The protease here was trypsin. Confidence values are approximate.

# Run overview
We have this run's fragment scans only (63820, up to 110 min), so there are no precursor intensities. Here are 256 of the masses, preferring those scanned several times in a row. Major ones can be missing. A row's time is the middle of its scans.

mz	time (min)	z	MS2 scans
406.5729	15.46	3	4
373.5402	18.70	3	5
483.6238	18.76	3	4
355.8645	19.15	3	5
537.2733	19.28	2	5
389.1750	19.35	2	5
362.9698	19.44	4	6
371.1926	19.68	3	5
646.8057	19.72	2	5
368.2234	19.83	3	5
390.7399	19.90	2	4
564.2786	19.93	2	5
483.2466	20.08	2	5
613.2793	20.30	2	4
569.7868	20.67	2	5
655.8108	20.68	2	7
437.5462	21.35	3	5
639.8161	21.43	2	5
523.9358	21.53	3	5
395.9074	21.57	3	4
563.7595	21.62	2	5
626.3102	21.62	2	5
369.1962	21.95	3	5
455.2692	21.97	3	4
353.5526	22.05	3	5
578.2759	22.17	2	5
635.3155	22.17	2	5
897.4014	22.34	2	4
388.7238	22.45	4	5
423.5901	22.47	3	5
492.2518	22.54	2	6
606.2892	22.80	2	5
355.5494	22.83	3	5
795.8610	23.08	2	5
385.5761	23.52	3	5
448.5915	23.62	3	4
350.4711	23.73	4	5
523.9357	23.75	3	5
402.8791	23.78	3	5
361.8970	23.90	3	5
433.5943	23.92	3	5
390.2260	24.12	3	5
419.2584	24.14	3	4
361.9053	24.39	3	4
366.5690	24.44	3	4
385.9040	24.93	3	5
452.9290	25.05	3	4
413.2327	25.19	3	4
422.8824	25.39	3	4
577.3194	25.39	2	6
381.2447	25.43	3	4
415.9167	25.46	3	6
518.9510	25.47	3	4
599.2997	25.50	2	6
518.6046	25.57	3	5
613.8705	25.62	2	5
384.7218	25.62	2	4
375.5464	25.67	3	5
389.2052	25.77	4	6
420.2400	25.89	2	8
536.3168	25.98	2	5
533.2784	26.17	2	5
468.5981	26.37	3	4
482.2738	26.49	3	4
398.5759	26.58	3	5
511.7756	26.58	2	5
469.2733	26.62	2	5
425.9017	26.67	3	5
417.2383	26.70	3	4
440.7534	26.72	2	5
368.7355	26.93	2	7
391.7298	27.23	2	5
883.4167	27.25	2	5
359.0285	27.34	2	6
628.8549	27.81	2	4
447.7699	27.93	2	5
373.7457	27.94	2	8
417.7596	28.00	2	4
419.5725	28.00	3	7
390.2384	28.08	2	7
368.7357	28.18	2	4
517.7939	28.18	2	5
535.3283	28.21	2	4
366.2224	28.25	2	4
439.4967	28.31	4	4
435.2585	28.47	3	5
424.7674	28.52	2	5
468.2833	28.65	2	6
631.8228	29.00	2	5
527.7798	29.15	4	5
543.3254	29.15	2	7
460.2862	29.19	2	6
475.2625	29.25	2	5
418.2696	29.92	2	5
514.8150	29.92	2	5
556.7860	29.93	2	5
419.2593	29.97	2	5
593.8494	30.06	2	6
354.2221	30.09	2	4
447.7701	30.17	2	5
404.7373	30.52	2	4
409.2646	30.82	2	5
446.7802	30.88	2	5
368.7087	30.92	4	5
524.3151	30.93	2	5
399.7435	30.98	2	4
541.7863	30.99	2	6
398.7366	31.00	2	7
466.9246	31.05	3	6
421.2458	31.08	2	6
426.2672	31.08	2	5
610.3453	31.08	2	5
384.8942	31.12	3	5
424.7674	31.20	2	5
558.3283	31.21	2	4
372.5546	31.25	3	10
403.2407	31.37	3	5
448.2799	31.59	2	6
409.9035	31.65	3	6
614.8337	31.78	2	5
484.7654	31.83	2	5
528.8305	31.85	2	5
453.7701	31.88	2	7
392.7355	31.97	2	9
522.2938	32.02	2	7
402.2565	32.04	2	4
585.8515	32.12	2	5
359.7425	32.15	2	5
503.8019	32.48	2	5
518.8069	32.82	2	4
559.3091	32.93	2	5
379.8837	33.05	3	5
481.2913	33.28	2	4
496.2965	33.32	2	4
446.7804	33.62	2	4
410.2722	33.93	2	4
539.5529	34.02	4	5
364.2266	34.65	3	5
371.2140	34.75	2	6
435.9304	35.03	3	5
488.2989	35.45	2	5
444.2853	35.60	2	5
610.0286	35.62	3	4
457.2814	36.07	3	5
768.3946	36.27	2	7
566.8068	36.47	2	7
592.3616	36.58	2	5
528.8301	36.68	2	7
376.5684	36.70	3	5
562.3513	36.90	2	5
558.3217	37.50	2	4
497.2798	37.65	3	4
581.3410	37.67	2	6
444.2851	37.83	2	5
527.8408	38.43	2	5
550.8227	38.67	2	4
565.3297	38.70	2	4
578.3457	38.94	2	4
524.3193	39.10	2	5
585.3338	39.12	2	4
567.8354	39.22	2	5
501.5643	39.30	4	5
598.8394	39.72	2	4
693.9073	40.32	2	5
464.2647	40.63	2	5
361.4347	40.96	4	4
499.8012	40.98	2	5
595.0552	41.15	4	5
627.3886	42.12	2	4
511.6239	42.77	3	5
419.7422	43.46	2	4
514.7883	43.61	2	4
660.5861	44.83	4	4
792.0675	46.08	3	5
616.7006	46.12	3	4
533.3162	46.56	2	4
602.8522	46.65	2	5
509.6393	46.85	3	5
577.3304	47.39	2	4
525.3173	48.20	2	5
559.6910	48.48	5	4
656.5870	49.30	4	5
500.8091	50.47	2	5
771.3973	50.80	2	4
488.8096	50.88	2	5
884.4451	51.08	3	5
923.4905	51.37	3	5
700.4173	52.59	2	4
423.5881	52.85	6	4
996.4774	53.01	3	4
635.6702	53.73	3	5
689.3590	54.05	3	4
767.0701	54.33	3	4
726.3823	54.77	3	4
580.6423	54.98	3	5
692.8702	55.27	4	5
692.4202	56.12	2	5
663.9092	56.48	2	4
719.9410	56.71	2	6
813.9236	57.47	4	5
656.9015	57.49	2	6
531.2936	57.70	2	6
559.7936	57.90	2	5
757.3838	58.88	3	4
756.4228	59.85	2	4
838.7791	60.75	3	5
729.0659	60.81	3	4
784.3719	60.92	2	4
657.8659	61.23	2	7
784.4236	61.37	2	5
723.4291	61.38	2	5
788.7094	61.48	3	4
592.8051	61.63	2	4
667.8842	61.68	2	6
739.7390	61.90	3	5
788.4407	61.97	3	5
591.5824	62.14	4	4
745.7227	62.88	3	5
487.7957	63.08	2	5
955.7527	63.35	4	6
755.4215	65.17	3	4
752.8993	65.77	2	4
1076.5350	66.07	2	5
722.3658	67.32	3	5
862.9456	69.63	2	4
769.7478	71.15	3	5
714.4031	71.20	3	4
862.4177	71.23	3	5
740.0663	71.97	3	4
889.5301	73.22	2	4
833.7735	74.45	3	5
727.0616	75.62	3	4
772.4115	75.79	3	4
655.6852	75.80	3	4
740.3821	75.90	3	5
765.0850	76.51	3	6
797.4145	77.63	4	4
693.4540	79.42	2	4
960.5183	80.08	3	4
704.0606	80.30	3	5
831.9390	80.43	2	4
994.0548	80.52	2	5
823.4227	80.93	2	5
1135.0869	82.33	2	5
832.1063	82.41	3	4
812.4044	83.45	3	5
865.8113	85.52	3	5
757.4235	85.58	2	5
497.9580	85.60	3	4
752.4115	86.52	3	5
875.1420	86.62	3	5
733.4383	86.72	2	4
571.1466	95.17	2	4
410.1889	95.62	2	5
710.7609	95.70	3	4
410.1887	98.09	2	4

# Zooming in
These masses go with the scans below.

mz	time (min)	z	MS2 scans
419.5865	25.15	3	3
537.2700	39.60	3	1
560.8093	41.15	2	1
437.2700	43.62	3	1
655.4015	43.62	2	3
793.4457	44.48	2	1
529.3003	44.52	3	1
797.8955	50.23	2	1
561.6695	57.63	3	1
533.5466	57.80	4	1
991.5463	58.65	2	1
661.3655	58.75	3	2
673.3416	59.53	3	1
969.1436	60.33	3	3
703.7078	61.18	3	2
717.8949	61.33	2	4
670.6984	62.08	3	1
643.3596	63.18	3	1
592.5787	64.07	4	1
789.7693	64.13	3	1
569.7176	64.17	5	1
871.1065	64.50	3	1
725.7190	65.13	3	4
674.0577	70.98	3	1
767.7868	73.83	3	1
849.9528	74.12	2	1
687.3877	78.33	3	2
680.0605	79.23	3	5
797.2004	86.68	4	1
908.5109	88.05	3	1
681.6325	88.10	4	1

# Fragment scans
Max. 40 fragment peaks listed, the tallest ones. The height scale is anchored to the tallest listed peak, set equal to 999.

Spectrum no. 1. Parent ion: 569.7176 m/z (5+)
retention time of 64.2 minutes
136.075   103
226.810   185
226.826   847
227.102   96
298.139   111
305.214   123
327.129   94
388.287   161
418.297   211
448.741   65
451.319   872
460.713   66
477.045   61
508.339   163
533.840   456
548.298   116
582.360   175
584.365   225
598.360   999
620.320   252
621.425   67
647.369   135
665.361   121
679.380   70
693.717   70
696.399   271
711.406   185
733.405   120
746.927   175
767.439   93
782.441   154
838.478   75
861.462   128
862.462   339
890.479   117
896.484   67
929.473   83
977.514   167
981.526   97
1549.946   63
Plausible peptides:
  (tmtpro)-LSEK(tmtpro)EPEAASELNAANMK(tmtpro): 99%
Fragment annotation:
ion	m/z
internal EP	227.102
internal PEA	298.139
cleaved tag	305.214
b1	418.297
y1	451.319
b4 2+	533.840
y2	582.360
b5 2+	598.360
y3-NH3	679.380
y3	696.399
b7 2+	711.406
b8 2+	746.927
y4	767.439
b9 2+	782.441
y5	838.478
b11 2+	890.479

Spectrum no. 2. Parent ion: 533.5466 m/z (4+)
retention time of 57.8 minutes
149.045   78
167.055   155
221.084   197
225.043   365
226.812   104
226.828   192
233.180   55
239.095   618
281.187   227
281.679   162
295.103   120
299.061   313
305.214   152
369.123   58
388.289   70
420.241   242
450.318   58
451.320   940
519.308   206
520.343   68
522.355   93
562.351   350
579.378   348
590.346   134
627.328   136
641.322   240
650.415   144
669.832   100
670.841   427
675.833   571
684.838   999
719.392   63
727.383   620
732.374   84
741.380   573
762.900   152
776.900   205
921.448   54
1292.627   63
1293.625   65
Plausible peptides:
  (tmtpro)-DVAESDRGFSLAQK(tmtpro): 99%
Fragment annotation:
ion	m/z
y2-NH3 2+	281.679
cleaved tag	305.214
b1	420.241
y1	451.320
b2	519.308
a3	562.351
y2	579.378
b3	590.346
b9 2+	641.322
y3	650.415
b10-H2O 2+	675.833
b10 2+	684.838
b4	719.392
b11-H2O 2+	732.374
b11 2+	741.380
y11-NH3 2+	762.900
b12 2+	776.900
b6	921.448

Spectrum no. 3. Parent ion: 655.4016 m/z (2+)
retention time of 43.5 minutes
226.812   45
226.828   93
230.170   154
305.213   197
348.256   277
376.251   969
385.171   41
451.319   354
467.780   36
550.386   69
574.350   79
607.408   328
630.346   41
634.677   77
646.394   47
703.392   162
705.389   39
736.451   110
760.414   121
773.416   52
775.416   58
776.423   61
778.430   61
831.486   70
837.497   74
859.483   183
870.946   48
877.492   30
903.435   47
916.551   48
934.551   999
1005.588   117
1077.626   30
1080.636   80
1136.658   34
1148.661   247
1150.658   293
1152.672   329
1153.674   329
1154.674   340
Plausible peptides:
  (tmtpro)-APTEGVK(tmtpro): 99%
Fragment annotation:
ion	m/z
cleaved tag	305.213
a1	348.256
b1	376.251
internal PTEG	385.171
y1	451.319
y6 2+	467.780
y2	550.386
b3	574.350
y3	607.408
p-H2O 2+	646.394
b4	703.392
y4	736.451
b5	760.414
a6	831.486
y5	837.497
b6	859.483
y6	934.551

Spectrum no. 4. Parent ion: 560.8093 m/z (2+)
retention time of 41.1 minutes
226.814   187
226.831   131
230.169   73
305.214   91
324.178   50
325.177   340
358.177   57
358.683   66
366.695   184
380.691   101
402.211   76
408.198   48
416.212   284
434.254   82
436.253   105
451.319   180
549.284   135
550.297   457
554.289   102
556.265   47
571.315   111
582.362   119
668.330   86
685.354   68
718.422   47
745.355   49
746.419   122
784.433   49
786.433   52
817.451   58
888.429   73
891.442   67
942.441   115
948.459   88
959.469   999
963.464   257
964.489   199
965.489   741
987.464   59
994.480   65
Plausible peptides:
  (tmtpro)-MNPVAER: 98%
Fragment annotation:
ion	m/z
cleaved tag	305.214
y3-NH3	358.177
b1	436.253
b2	550.297
y5-NH3	554.289
y5	571.315
y6-NH3	668.330
y6	685.354
a4	718.422
b4	746.419
b5	817.451

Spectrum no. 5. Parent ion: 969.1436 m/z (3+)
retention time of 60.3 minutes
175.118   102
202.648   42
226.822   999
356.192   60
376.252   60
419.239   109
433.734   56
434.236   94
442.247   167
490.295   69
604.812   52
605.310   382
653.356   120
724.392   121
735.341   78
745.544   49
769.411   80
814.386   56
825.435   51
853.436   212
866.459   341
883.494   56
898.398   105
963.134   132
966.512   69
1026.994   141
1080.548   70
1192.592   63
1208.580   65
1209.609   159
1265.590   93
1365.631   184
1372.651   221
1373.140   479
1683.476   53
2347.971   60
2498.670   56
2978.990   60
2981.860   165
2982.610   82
Plausible peptides:
  (tmtpro)-ANYAELNQASQSDYYPPNRPFR: 99%
Fragment annotation:
ion	m/z
y1	175.118
internal LNQ	356.192
b1	376.252
y3	419.239
y7-NH3 2+	433.734
y7 2+	442.247
b2	490.295
y9 2+	605.310
b3	653.356
b4	724.392
y6-NH3	769.411
a5	825.435
b5	853.436
y7-NH3	866.459
y7	883.494
p-H2O 3+	963.134
b6	966.512
y17 2+	1026.994
y9-NH3	1192.592
y20 2+	1208.580
y9	1209.609
y21 2+	1265.590

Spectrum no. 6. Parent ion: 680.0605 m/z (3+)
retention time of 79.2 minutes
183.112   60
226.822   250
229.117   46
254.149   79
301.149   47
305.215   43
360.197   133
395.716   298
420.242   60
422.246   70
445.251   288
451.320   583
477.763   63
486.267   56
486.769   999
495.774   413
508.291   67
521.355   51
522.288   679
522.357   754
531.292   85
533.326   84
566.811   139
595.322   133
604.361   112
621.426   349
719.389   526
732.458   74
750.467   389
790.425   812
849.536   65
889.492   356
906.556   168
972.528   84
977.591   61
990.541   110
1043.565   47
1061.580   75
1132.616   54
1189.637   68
Plausible peptides:
  (tmtpro)-DIADAVTAAGVEVAK(tmtpro): 99%
Fragment annotation:
ion	m/z
internal VE	229.117
internal TAAG	301.149
cleaved tag	305.215
b1	420.242
y1	451.320
y2	522.357
b2	533.326
b3	604.361
y3	621.426
b4	719.389
y4-H2O	732.458
y4	750.467
b5	790.425
y5	849.536
b6	889.492
y6	906.556
b7-H2O	972.528
y7	977.591
b7	990.541
b8-H2O	1043.565
b8	1061.580
b9	1132.616
b10	1189.637

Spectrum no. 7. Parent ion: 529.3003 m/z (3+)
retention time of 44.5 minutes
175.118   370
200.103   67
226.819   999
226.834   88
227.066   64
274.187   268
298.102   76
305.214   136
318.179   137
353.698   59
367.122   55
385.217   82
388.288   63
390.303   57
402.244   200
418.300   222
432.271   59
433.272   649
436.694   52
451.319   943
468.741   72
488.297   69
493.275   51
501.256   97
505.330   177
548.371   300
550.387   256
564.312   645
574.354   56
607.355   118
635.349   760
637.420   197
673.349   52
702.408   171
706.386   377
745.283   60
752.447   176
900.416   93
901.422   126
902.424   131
Plausible peptides:
  (tmtpro)-QMAAQDSVK(tmtpro): 99%
Fragment annotation:
ion	m/z
internal AQ	200.103
cleaved tag	305.214
b1	433.272
y1	451.319
y2	550.387
b2	564.312
a3	607.355
b3	635.349
y3	637.420
b4	706.386
y4	752.447

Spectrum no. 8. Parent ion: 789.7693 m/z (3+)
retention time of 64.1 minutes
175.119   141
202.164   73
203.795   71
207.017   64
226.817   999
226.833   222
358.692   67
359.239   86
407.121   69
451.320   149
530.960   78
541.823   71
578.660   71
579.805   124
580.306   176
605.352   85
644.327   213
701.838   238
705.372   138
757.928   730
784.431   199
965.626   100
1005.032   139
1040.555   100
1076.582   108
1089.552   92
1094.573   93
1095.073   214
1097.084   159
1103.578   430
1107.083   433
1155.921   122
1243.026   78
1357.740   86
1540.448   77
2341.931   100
Plausible peptides:
  (tmtpro)-K(tmtpro)LDDEWRQEAEALR: 90%
Fragment annotation:
ion	m/z
y1	175.119
y3	359.239
y9 2+	579.805
y9 2+ iso1	580.306
b5 2+	605.352
y10 2+	644.327
y11 2+	701.838
b3	965.626
b11 2+	1005.032
b12 2+	1040.555
b13 2+	1097.084

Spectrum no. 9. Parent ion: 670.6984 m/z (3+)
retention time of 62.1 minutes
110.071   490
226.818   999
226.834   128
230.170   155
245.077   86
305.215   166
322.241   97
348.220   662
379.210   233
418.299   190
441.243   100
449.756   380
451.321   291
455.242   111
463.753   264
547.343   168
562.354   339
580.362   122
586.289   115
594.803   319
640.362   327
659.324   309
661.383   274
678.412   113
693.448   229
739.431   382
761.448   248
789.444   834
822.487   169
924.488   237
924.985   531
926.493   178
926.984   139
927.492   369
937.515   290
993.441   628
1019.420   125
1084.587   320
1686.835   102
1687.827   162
Plausible peptides:
  (tmtpro)-LENQHFDEIT(fo)K(tmtpro): 90%
Fragment annotation:
ion	m/z
Imm-H	110.071
internal DE	245.077
cleaved tag	305.215
b1	418.299
y1	451.321
b5-NH3 2+	455.242
b5 2+	463.753
b2	547.343
y2-H2O	562.354
y2	580.362
b7-NH3 2+	586.289
b7 2+	594.803
b8 2+	659.324
b3	661.383
y3	693.448
a4	761.448
b4	789.444
y4	822.487
b5	926.493
y5	937.515
y6	1084.587

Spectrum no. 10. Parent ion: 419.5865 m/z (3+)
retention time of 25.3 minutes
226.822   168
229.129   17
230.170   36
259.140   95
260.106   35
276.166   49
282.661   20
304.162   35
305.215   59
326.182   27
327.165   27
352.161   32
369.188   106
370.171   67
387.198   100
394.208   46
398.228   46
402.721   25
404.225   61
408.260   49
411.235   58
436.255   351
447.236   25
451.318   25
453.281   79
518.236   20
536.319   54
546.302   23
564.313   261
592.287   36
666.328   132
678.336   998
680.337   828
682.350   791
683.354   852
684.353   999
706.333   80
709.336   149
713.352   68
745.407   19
Plausible peptides: unknown

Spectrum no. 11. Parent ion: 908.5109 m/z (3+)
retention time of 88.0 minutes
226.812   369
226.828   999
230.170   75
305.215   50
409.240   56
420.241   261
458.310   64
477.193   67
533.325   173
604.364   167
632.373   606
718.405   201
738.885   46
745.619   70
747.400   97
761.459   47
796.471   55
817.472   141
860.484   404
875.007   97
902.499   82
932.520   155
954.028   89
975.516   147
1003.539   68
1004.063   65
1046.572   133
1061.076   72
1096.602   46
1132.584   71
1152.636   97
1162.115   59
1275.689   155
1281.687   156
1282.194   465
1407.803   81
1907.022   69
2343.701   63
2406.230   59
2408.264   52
Plausible peptides:
  (tmtpro)-DIANVGEEALK(tmtpro)DLDSSGIIR: 99%
Fragment annotation:
ion	m/z
cleaved tag	305.215
b1	420.241
y4	458.310
b2	533.325
b3	604.364
y6	632.373
b4	718.405
y7	747.400
y12 2+	796.471
b5	817.472
y8	860.484
b11 2+	875.007
p-H2O 3+	902.499
b12 2+	932.520
y15 2+	954.028
y9	975.516
b7	1003.539
b14 2+	1046.572
b8	1132.584
y19 2+	1152.636
b17 2+	1162.115
y10	1407.803
y15	1907.022

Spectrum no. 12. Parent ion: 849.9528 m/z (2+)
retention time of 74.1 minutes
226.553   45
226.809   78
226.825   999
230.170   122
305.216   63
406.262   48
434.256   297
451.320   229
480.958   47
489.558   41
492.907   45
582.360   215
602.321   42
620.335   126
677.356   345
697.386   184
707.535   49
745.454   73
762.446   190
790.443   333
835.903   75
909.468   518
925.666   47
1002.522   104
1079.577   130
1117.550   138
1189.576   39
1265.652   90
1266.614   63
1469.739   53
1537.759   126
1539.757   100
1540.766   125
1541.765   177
Plausible peptides:
  (tmtpro)-EWGLPDDMK(tmtpro): 99%
Fragment annotation:
ion	m/z
cleaved tag	305.216
a1	406.262
b1	434.256
y1	451.320
y2	582.360
b2-H2O	602.321
b2	620.335
b3	677.356
y3	697.386
a4	762.446
b4	790.443
y5	909.468
b6	1002.522
y7	1079.577
b7	1117.550
y8	1265.652

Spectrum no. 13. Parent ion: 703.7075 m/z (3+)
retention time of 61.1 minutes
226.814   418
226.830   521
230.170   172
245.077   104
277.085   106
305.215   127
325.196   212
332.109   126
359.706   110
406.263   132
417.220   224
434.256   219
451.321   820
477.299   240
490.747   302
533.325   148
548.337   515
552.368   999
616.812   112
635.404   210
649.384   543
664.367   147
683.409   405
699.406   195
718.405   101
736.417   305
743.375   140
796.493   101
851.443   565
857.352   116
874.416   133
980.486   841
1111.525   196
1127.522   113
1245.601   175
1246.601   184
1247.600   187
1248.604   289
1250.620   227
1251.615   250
Plausible peptides:
  (tmtpro)-TAATSDEM(ox)VSLMTK(tmtpro): 98%
Fragment annotation:
ion	m/z
internal DE	245.077
internal EM(ox)	277.085
cleaved tag	305.215
internal SDE	332.109
b1	406.263
y1	451.321
b2	477.299
b3	548.337
y2	552.368
b4	649.384
y3	683.409
b5-H2O	718.405
b5	736.417
y4	796.493
b6	851.443
b7	980.486
b8	1127.522

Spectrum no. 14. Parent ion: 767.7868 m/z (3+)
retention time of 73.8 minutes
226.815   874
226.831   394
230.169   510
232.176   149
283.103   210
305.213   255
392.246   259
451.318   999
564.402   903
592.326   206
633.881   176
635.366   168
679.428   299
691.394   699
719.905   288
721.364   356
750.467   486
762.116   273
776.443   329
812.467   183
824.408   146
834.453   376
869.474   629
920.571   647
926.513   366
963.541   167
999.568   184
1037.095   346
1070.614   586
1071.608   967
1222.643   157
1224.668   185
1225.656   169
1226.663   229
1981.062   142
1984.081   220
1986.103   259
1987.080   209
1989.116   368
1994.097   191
Plausible peptides:
  (tmtpro)-SAEEIK(tmtpro)DGIADLK(tmtpro): 99%
Fragment annotation:
ion	m/z
cleaved tag	305.213
b1	392.246
y1	451.318
y2	564.402
b3	592.326
b6 2+	633.881
y3	679.428
b7 2+	691.394
b8 2+	719.905
b4	721.364
y4	750.467
p-NH3 3+	762.116
b9 2+	776.443
b5	834.453
b11 2+	869.474
y6	920.571

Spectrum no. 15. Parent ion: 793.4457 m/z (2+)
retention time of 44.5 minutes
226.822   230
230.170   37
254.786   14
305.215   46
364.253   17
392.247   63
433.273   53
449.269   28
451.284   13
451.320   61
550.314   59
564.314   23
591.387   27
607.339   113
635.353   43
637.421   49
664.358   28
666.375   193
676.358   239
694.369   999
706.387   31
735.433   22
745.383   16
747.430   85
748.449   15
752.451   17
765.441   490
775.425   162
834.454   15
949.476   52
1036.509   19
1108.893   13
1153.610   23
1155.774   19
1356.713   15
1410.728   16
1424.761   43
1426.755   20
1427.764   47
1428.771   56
Same neutral mass as scan 7, in a different charge state and at about the same time. Shared peaks include scan 7's b1, b2, b3, b4, y1, y3 and y4.
Plausible peptides:
  (tmtpro)-QMAAQDSVK(tmtpro): 90%
Fragment annotation:
ion	m/z
cleaved tag	305.215
b1	433.273
y1	451.320
b2	564.314
b3	635.353
y3	637.421
b4	706.387
y4	752.451
b5	834.454
b6	949.476
b7	1036.509
y8	1153.610

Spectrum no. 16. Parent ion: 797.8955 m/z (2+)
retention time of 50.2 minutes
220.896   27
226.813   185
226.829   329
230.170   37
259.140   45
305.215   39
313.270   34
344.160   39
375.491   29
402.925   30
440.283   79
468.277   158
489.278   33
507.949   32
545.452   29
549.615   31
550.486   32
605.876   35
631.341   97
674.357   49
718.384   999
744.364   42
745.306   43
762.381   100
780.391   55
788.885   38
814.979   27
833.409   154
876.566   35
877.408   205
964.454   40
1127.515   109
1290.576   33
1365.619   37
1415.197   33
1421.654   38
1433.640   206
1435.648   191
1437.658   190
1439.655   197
Plausible peptides:
  (tmtpro)-YYMN(deam)TQNVTR: 99%
Fragment annotation:
ion	m/z
y2-NH3	259.140
cleaved tag	305.215
a1	440.283
b1	468.277
y4	489.278
b2	631.341
y6	718.384
b3-H2O	744.364
b3	762.381
p-H2O 2+	788.885
y7	833.409
b4	877.408
y8	964.454
y9	1127.515

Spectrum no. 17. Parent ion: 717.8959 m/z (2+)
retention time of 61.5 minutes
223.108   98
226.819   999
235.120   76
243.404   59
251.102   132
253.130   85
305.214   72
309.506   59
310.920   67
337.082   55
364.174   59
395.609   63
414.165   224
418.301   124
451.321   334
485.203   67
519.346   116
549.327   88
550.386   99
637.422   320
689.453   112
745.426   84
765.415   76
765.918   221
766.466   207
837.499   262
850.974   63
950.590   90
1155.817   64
Plausible peptides:
  SYYALAESVK(tmtpro): 99%
Fragment annotation:
ion	m/z
a2	223.108
b2	251.102
cleaved tag	305.214
b3	414.165
y1	451.321
b4	485.203
y2	550.386
y3	637.422
y4	766.466
y5	837.499
y6	950.590

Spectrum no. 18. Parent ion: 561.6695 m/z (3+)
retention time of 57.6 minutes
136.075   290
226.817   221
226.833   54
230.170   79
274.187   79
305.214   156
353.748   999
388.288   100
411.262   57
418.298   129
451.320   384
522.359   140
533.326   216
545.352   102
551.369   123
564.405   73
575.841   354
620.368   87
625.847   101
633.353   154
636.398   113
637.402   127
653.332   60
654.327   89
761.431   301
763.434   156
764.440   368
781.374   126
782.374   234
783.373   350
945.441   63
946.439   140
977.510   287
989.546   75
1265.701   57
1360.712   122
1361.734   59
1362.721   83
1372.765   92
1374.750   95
Plausible peptides:
  (tmtpro)-LN(deam)SLEDVRK(tmtpro): 99%
Fragment annotation:
ion	m/z
cleaved tag	305.214
y3 2+	353.748
y4 2+	411.262
b1	418.298
y1	451.320
b2	533.326
y7 2+	575.841
y8 2+	633.353
b6	977.510
y8	1265.701

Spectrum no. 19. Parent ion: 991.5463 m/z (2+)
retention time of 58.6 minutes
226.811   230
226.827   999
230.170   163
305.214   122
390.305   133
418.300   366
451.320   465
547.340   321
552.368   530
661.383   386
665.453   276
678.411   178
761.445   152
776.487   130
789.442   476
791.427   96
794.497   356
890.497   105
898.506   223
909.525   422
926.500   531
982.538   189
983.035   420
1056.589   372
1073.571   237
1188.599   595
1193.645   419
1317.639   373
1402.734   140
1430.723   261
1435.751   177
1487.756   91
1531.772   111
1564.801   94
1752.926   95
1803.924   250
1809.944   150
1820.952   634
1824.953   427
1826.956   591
Compared with scan 9, this peptide measures about 28.00 Da lighter. Shared peaks include that scan's b1, b2, b3, b4, b5 and y1. Moved by the same mass: that scan's y2 to 552.368, y3 to 665.453, y4 to 794.497, y5 to 909.525, y6 to 1056.589.
Plausible peptides:
  (tmtpro)-LENQHFDEITK(tmtpro): 99%
Fragment annotation:
ion	m/z
cleaved tag	305.214
a1	390.305
b1	418.300
y1	451.320
b2	547.340
y2	552.368
b3	661.383
y3	665.453
a4	761.445
y4-H2O	776.487
b4	789.442
y4	794.497
a5	898.506
y5	909.525
b5	926.500
p-H2O 2+	982.538
p-NH3 2+	983.035
y6	1056.589
b6	1073.571
b7	1188.599
y7	1193.645
b8	1317.639
a9	1402.734
b9	1430.723
y9	1435.751
b10	1531.772
y10	1564.801

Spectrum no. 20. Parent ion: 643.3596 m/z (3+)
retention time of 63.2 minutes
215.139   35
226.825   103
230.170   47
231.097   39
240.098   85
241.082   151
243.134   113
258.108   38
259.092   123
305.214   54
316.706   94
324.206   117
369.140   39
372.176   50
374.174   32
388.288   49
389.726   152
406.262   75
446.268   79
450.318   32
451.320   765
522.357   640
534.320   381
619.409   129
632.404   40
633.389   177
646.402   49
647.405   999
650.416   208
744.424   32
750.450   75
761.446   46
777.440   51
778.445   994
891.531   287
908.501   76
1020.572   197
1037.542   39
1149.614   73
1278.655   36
Plausible peptides:
  (tmtpro)-TQLMLEEEQAK(tmtpro): 99%
Fragment annotation:
ion	m/z
internal LE-CO	215.139
internal EE-CO	231.097
internal EQ-H2O	240.098
internal EE-H2O	241.082
internal LE	243.134
internal EQ	258.108
internal EE	259.092
cleaved tag	305.214
internal LEE	372.176
internal MLE	374.174
b1	406.262
y1	451.320
y2	522.357
b2	534.320
a3	619.409
y3-H2O	632.404
y3-NH3	633.389
b3	647.405
y3	650.416
a4	750.450
y4-H2O	761.446
b4	778.445
b5	891.531
y5	908.501
b6	1020.572
y6	1037.542
b7	1149.614
b8	1278.655

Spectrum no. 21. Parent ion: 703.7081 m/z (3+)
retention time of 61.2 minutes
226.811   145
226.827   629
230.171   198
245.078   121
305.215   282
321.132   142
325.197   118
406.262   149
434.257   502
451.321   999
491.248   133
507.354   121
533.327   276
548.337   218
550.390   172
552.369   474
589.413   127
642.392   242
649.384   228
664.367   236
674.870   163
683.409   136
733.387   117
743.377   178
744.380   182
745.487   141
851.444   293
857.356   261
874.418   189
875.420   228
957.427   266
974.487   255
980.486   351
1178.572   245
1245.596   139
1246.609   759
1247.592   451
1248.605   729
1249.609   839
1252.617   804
The same precursor as scan 13 and at about the same time. Recurring here: scan 13's b1, b3, b4, b6, b7, y1, y2 and y3.
Plausible peptides:
  (tmtpro)-TAATSDEM(ox)VSLMTK(tmtpro): 95%
Fragment annotation:
ion	m/z
cleaved tag	305.215
b1	406.262
y1	451.321
b3	548.337
y2	552.369
b4	649.384
y3	683.409
b6	851.444
b7	980.486

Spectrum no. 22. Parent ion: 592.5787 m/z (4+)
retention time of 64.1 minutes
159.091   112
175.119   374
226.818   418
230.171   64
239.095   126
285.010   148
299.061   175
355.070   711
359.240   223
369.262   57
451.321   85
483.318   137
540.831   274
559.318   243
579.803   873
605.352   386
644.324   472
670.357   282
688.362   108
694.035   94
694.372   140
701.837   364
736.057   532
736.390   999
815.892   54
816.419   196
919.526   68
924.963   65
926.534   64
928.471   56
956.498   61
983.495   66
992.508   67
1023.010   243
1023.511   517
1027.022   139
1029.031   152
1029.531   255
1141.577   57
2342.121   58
Same neutral mass as scan 8, at another charge and at about the same time. Shared peaks include that scan's b5 2+, y1, y3, y9 2+, y10 2+ and y11 2+.
Plausible peptides:
  (tmtpro)-K(tmtpro)LDDEWRQEAEALR: 99%
Fragment annotation:
ion	m/z
Imm-W	159.091
y1	175.119
y3	359.240
b1 2+	369.262
b3 2+	483.318
b4 2+	540.831
y5	559.318
y9 2+	579.803
b5 2+	605.352
y10 2+	644.324
b11 3+	670.357
y6	688.362
b12 3+	694.035
b12 3+ iso1	694.372
y11 2+	701.837
y13 2+	815.892
y7	816.419
y9-NH3	1141.577

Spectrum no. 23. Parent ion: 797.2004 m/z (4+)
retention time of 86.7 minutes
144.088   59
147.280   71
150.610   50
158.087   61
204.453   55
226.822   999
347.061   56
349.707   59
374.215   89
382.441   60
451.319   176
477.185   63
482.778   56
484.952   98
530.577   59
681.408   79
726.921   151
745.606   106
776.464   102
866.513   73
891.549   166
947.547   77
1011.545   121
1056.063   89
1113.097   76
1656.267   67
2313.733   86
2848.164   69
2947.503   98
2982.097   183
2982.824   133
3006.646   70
Plausible peptides:
  (tmtpro)-EELAAAMK(tmtpro)VEEETALAPIETK(tmtpro): 90%
Fragment annotation:
ion	m/z
y1	451.319
y3	681.408
b8 2+	726.921
b9 2+	776.464
y5	891.549
b13-H2O 2+	1011.545
b14 2+	1056.063

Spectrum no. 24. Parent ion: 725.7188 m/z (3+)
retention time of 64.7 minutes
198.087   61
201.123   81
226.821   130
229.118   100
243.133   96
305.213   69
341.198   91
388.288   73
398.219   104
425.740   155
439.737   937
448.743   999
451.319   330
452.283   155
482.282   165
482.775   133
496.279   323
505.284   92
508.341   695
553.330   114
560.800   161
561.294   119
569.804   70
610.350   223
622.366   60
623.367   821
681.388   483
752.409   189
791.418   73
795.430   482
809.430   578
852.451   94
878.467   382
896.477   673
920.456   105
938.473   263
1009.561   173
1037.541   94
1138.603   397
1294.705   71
Plausible peptides:
  (tmtpro)-FTGANTLEVEGEN(deam)GK(tmtpro): 99%
Fragment annotation:
ion	m/z
internal EV-CO	201.123
internal EV	229.118
internal LE	243.133
cleaved tag	305.213
y1	451.319
b1	452.283
y2	508.341
b2	553.330
b3	610.350
y3	623.367
b4	681.388
y4	752.409
y5-H2O	791.418
b5	795.430
y5	809.430
b6-H2O	878.467
b6	896.477
y6-H2O	920.456
y6	938.473
b7	1009.561
y7	1037.541
b8	1138.603

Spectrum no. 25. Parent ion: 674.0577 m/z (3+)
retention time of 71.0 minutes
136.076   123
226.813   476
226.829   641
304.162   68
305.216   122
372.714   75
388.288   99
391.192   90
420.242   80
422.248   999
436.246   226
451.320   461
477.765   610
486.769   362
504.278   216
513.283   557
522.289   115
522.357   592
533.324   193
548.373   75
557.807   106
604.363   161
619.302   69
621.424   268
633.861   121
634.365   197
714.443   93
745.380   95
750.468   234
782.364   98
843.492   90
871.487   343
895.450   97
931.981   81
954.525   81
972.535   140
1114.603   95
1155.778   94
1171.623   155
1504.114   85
Compared with scan 6, this peptide measures about 18.01 Da lighter. Recurring here: scan 6's b1, b2, b3, y1, y2, y3 and y4. Moved by the same mass: that scan's b6 to 871.487, b7 to 972.535, b9 to 1114.603, b10 to 1171.623.
Plausible peptides:
  (tmtpro)-DIAD(-h2o)AVTAAGVEVAK(tmtpro): 85%
Fragment annotation:
ion	m/z
cleaved tag	305.216
b1	420.242
y1	451.320
y2	522.357
b2	533.324
b3	604.363
y3	621.424
y4	750.468
a6	843.492
b6	871.487
b7-H2O	954.525
b7	972.535
b9	1114.603
b10	1171.623

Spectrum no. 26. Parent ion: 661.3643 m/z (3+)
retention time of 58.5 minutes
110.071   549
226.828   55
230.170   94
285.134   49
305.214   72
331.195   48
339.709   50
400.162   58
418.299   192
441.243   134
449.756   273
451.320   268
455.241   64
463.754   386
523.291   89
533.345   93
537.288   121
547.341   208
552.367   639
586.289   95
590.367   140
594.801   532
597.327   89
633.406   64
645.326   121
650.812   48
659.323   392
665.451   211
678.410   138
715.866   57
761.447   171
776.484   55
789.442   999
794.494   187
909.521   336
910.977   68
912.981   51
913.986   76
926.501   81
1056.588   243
Same neutral mass as scan 19, at another charge and at about the same time. Shared peaks include scan 19's b4, b5, y1, y2, y3, y4, y5 and y6.
Plausible peptides:
  (tmtpro)-LENQHFDEITK(tmtpro): 99%
Fragment annotation:
ion	m/z
Imm-H	110.071
internal HF	285.134
cleaved tag	305.214
internal HFD	400.162
b1	418.299
y8 3+	441.243
y1	451.320
b5-NH3 2+	455.241
b5 2+	463.754
b6 2+	537.288
b2	547.341
y2	552.367
b7-NH3 2+	586.289
b7 2+	594.801
y7 2+	597.327
b8-NH3 2+	650.812
b8 2+	659.323
y3	665.451
b9 2+	715.866
a4	761.447
y4-H2O	776.484
b4	789.442
y4	794.494
y5	909.521
b5	926.501
y6	1056.588

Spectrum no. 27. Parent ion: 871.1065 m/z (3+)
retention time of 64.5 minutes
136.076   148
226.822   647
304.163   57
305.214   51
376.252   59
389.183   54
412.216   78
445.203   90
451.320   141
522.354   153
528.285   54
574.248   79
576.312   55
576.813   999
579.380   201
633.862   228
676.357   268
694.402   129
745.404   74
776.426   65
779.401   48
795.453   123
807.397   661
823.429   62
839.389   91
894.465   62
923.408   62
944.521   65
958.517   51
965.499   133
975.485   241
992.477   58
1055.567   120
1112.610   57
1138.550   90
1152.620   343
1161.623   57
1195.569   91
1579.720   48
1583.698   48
Plausible peptides:
  (tmtpro)-AQGDMPAYGYTPPYTDGAK(tmtpro): 99%
Fragment annotation:
ion	m/z
Imm-Y	136.076
cleaved tag	305.214
b1	376.252
internal PAYG	389.183
y1	451.320
y2	522.354
y7 2+	528.285
internal PPYTD	574.248
y8 2+	576.813
y3	579.380
b4	676.357
y4	694.402
a5	779.401
y5	795.453
b5	807.397
y6	958.517
b7	975.485
y7	1055.567
b8	1138.550
y8	1152.620
b9	1195.569

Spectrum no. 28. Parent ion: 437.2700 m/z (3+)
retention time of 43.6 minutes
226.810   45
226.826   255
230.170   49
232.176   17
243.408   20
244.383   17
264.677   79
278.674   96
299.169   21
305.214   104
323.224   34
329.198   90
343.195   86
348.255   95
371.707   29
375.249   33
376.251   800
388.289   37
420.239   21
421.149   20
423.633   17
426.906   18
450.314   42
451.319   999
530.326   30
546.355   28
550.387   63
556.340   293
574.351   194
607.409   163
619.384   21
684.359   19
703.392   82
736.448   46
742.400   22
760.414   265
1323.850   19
The same neutral mass as scan 3, at another charge and at about the same time. Shared peaks include that scan's b1, b3, b4, b5, y1, y2, y3 and y4.
Plausible peptides:
  (tmtpro)-APTEGVK(tmtpro): 98%
Fragment annotation:
ion	m/z
cleaved tag	305.214
a1	348.255
b1	376.251
y1	451.319
a3	546.355
y2	550.387
b3-H2O	556.340
b3	574.351
y3	607.409
b4	703.392
y4	736.448
b5-H2O	742.400
b5	760.414

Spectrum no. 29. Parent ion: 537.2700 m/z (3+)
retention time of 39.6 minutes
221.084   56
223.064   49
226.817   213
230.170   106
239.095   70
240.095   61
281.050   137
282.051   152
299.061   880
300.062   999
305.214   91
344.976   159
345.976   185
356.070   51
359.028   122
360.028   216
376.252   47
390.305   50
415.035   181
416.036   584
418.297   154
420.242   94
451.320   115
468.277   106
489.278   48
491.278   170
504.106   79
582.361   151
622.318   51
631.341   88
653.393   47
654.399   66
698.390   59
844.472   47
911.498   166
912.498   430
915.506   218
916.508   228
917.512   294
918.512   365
Compared with scan 16, this peptide measures about 15.01 Da heavier. Recurring here: scan 16's b1, b2 and y4.
Plausible peptides:
  (tmtpro)-YYM(ox)NTQNVTR: 90%
Fragment annotation:
ion	m/z
cleaved tag	305.214
b1	468.277
y4	489.278
b2	631.341

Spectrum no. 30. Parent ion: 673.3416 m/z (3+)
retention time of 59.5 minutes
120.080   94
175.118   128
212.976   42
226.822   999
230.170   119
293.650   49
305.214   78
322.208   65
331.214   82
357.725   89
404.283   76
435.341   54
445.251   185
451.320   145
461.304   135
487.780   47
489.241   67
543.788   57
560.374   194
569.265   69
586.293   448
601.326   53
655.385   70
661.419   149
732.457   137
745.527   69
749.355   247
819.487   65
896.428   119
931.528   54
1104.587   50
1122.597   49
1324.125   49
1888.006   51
Plausible peptides:
  (tmtpro)-VGVTASSDTFYPGQER: 99%
Fragment annotation:
ion	m/z
Imm-F	120.080
y1	175.118
y5 2+	293.650
cleaved tag	305.214
b1	404.283
b2	461.304
y4	489.241
b3	560.374
y5-NH3	569.265
y5	586.293
b4	661.419
b5	732.457
y6	749.355
b6	819.487
y7	896.428
b9-H2O	1104.587
b9	1122.597

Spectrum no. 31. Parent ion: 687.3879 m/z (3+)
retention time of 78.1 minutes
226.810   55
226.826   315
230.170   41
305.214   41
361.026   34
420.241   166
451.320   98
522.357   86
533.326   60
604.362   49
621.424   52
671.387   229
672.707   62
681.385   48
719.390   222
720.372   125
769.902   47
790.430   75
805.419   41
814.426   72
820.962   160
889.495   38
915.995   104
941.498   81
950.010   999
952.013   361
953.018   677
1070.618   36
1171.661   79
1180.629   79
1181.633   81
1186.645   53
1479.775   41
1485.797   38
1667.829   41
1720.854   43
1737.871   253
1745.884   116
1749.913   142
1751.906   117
Relative to scan 6, the neutral mass is about 21.98 Da heavier. Recurring here: scan 6's b2, b3, b4, b5, b6, y1, y2 and y3.
Plausible peptides:
  (tmtpro)-DIADAVTAAGVEVAK(tmtpro) + a sodium ion in place of a proton (+21.982 Da) (site open): 90%
Fragment annotation:
ion	m/z
cleaved tag	305.214
b1	420.241
y1	451.320
y2	522.357
b2	533.326
b3	604.362
y3	621.424
y11 2+	671.387
p-H2O 3+	681.385
b4	719.390
b5	790.430
y14 2+	820.962
b6	889.495
y8	1070.618
y9	1171.661

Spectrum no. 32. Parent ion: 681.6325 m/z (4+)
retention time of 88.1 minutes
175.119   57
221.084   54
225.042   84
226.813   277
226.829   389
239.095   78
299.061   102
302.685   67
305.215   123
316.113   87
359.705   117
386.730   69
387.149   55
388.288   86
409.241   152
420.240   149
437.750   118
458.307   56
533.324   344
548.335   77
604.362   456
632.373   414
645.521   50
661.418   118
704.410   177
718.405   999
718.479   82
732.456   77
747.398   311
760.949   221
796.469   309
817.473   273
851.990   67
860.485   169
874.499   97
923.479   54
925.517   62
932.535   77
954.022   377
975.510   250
Same neutral mass as scan 11, at another charge and at about the same time. The peaks in common include that scan's b5, y4, y6, y7, y8, y9, y12 2+ and y15 2+.
Plausible peptides:
  (tmtpro)-DIANVGEEALK(tmtpro)DLDSSGIIR: 99%
Fragment annotation:
ion	m/z
y1	175.119
cleaved tag	305.215
internal GEE	316.113
internal GEEA	387.149
b1	420.240
y4	458.307
b2	533.324
internal K(tmtpro)D	548.335
b3	604.362
y6	632.373
internal LK(tmtpro)D	661.418
y10 2+	704.410
b4	718.405
internal ALK(tmtpro)D	732.456
y7	747.398
y11 2+	760.949
y12 2+	796.469
b5	817.473
y13-H2O 2+	851.990
y8	860.485
b6	874.499
y14 2+	925.517
y15 2+	954.022
y9	975.510

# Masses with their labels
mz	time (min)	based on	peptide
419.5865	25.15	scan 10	unknown
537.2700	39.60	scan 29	(tmtpro)-YYM(ox)NTQNVTR
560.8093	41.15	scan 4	(tmtpro)-MNPVAER
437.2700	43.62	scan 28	(tmtpro)-APTEGVK(tmtpro)
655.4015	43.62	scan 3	(tmtpro)-APTEGVK(tmtpro)
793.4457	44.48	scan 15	(tmtpro)-QMAAQDSVK(tmtpro)
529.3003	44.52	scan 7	(tmtpro)-QMAAQDSVK(tmtpro)
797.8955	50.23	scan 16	(tmtpro)-YYMN(deam)TQNVTR
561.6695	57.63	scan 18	(tmtpro)-LN(deam)SLEDVRK(tmtpro)
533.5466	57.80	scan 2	(tmtpro)-DVAESDRGFSLAQK(tmtpro)
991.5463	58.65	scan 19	(tmtpro)-LENQHFDEITK(tmtpro)
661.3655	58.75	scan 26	(tmtpro)-LENQHFDEITK(tmtpro)
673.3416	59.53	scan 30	(tmtpro)-VGVTASSDTFYPGQER
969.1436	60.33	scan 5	(tmtpro)-ANYAELNQASQSDYYPPNRPFR
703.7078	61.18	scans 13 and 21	(tmtpro)-TAATSDEM(ox)VSLMTK(tmtpro)
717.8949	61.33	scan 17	SYYALAESVK(tmtpro)
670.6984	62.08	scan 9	(tmtpro)-LENQHFDEIT(fo)K(tmtpro)
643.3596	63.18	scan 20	(tmtpro)-TQLMLEEEQAK(tmtpro)
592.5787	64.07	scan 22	(tmtpro)-K(tmtpro)LDDEWRQEAEALR
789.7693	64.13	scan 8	(tmtpro)-K(tmtpro)LDDEWRQEAEALR
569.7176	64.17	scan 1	(tmtpro)-LSEK(tmtpro)EPEAASELNAANMK(tmtpro)
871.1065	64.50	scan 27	(tmtpro)-AQGDMPAYGYTPPYTDGAK(tmtpro)
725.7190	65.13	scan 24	(tmtpro)-FTGANTLEVEGEN(deam)GK(tmtpro)
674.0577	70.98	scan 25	(tmtpro)-DIAD(-h2o)AVTAAGVEVAK(tmtpro)
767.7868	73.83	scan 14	(tmtpro)-SAEEIK(tmtpro)DGIADLK(tmtpro)
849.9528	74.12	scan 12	(tmtpro)-EWGLPDDMK(tmtpro)
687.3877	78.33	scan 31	(tmtpro)-DIADAVTAAGVEVAK(tmtpro) with a sodium ion in place of a proton (+21.982 Da) (unlocalised)
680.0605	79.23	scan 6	(tmtpro)-DIADAVTAAGVEVAK(tmtpro)
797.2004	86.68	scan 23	(tmtpro)-EELAAAMK(tmtpro)VEEETALAPIETK(tmtpro)
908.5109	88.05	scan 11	(tmtpro)-DIANVGEEALK(tmtpro)DLDSSGIIR
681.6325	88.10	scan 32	(tmtpro)-DIANVGEEALK(tmtpro)DLDSSGIIR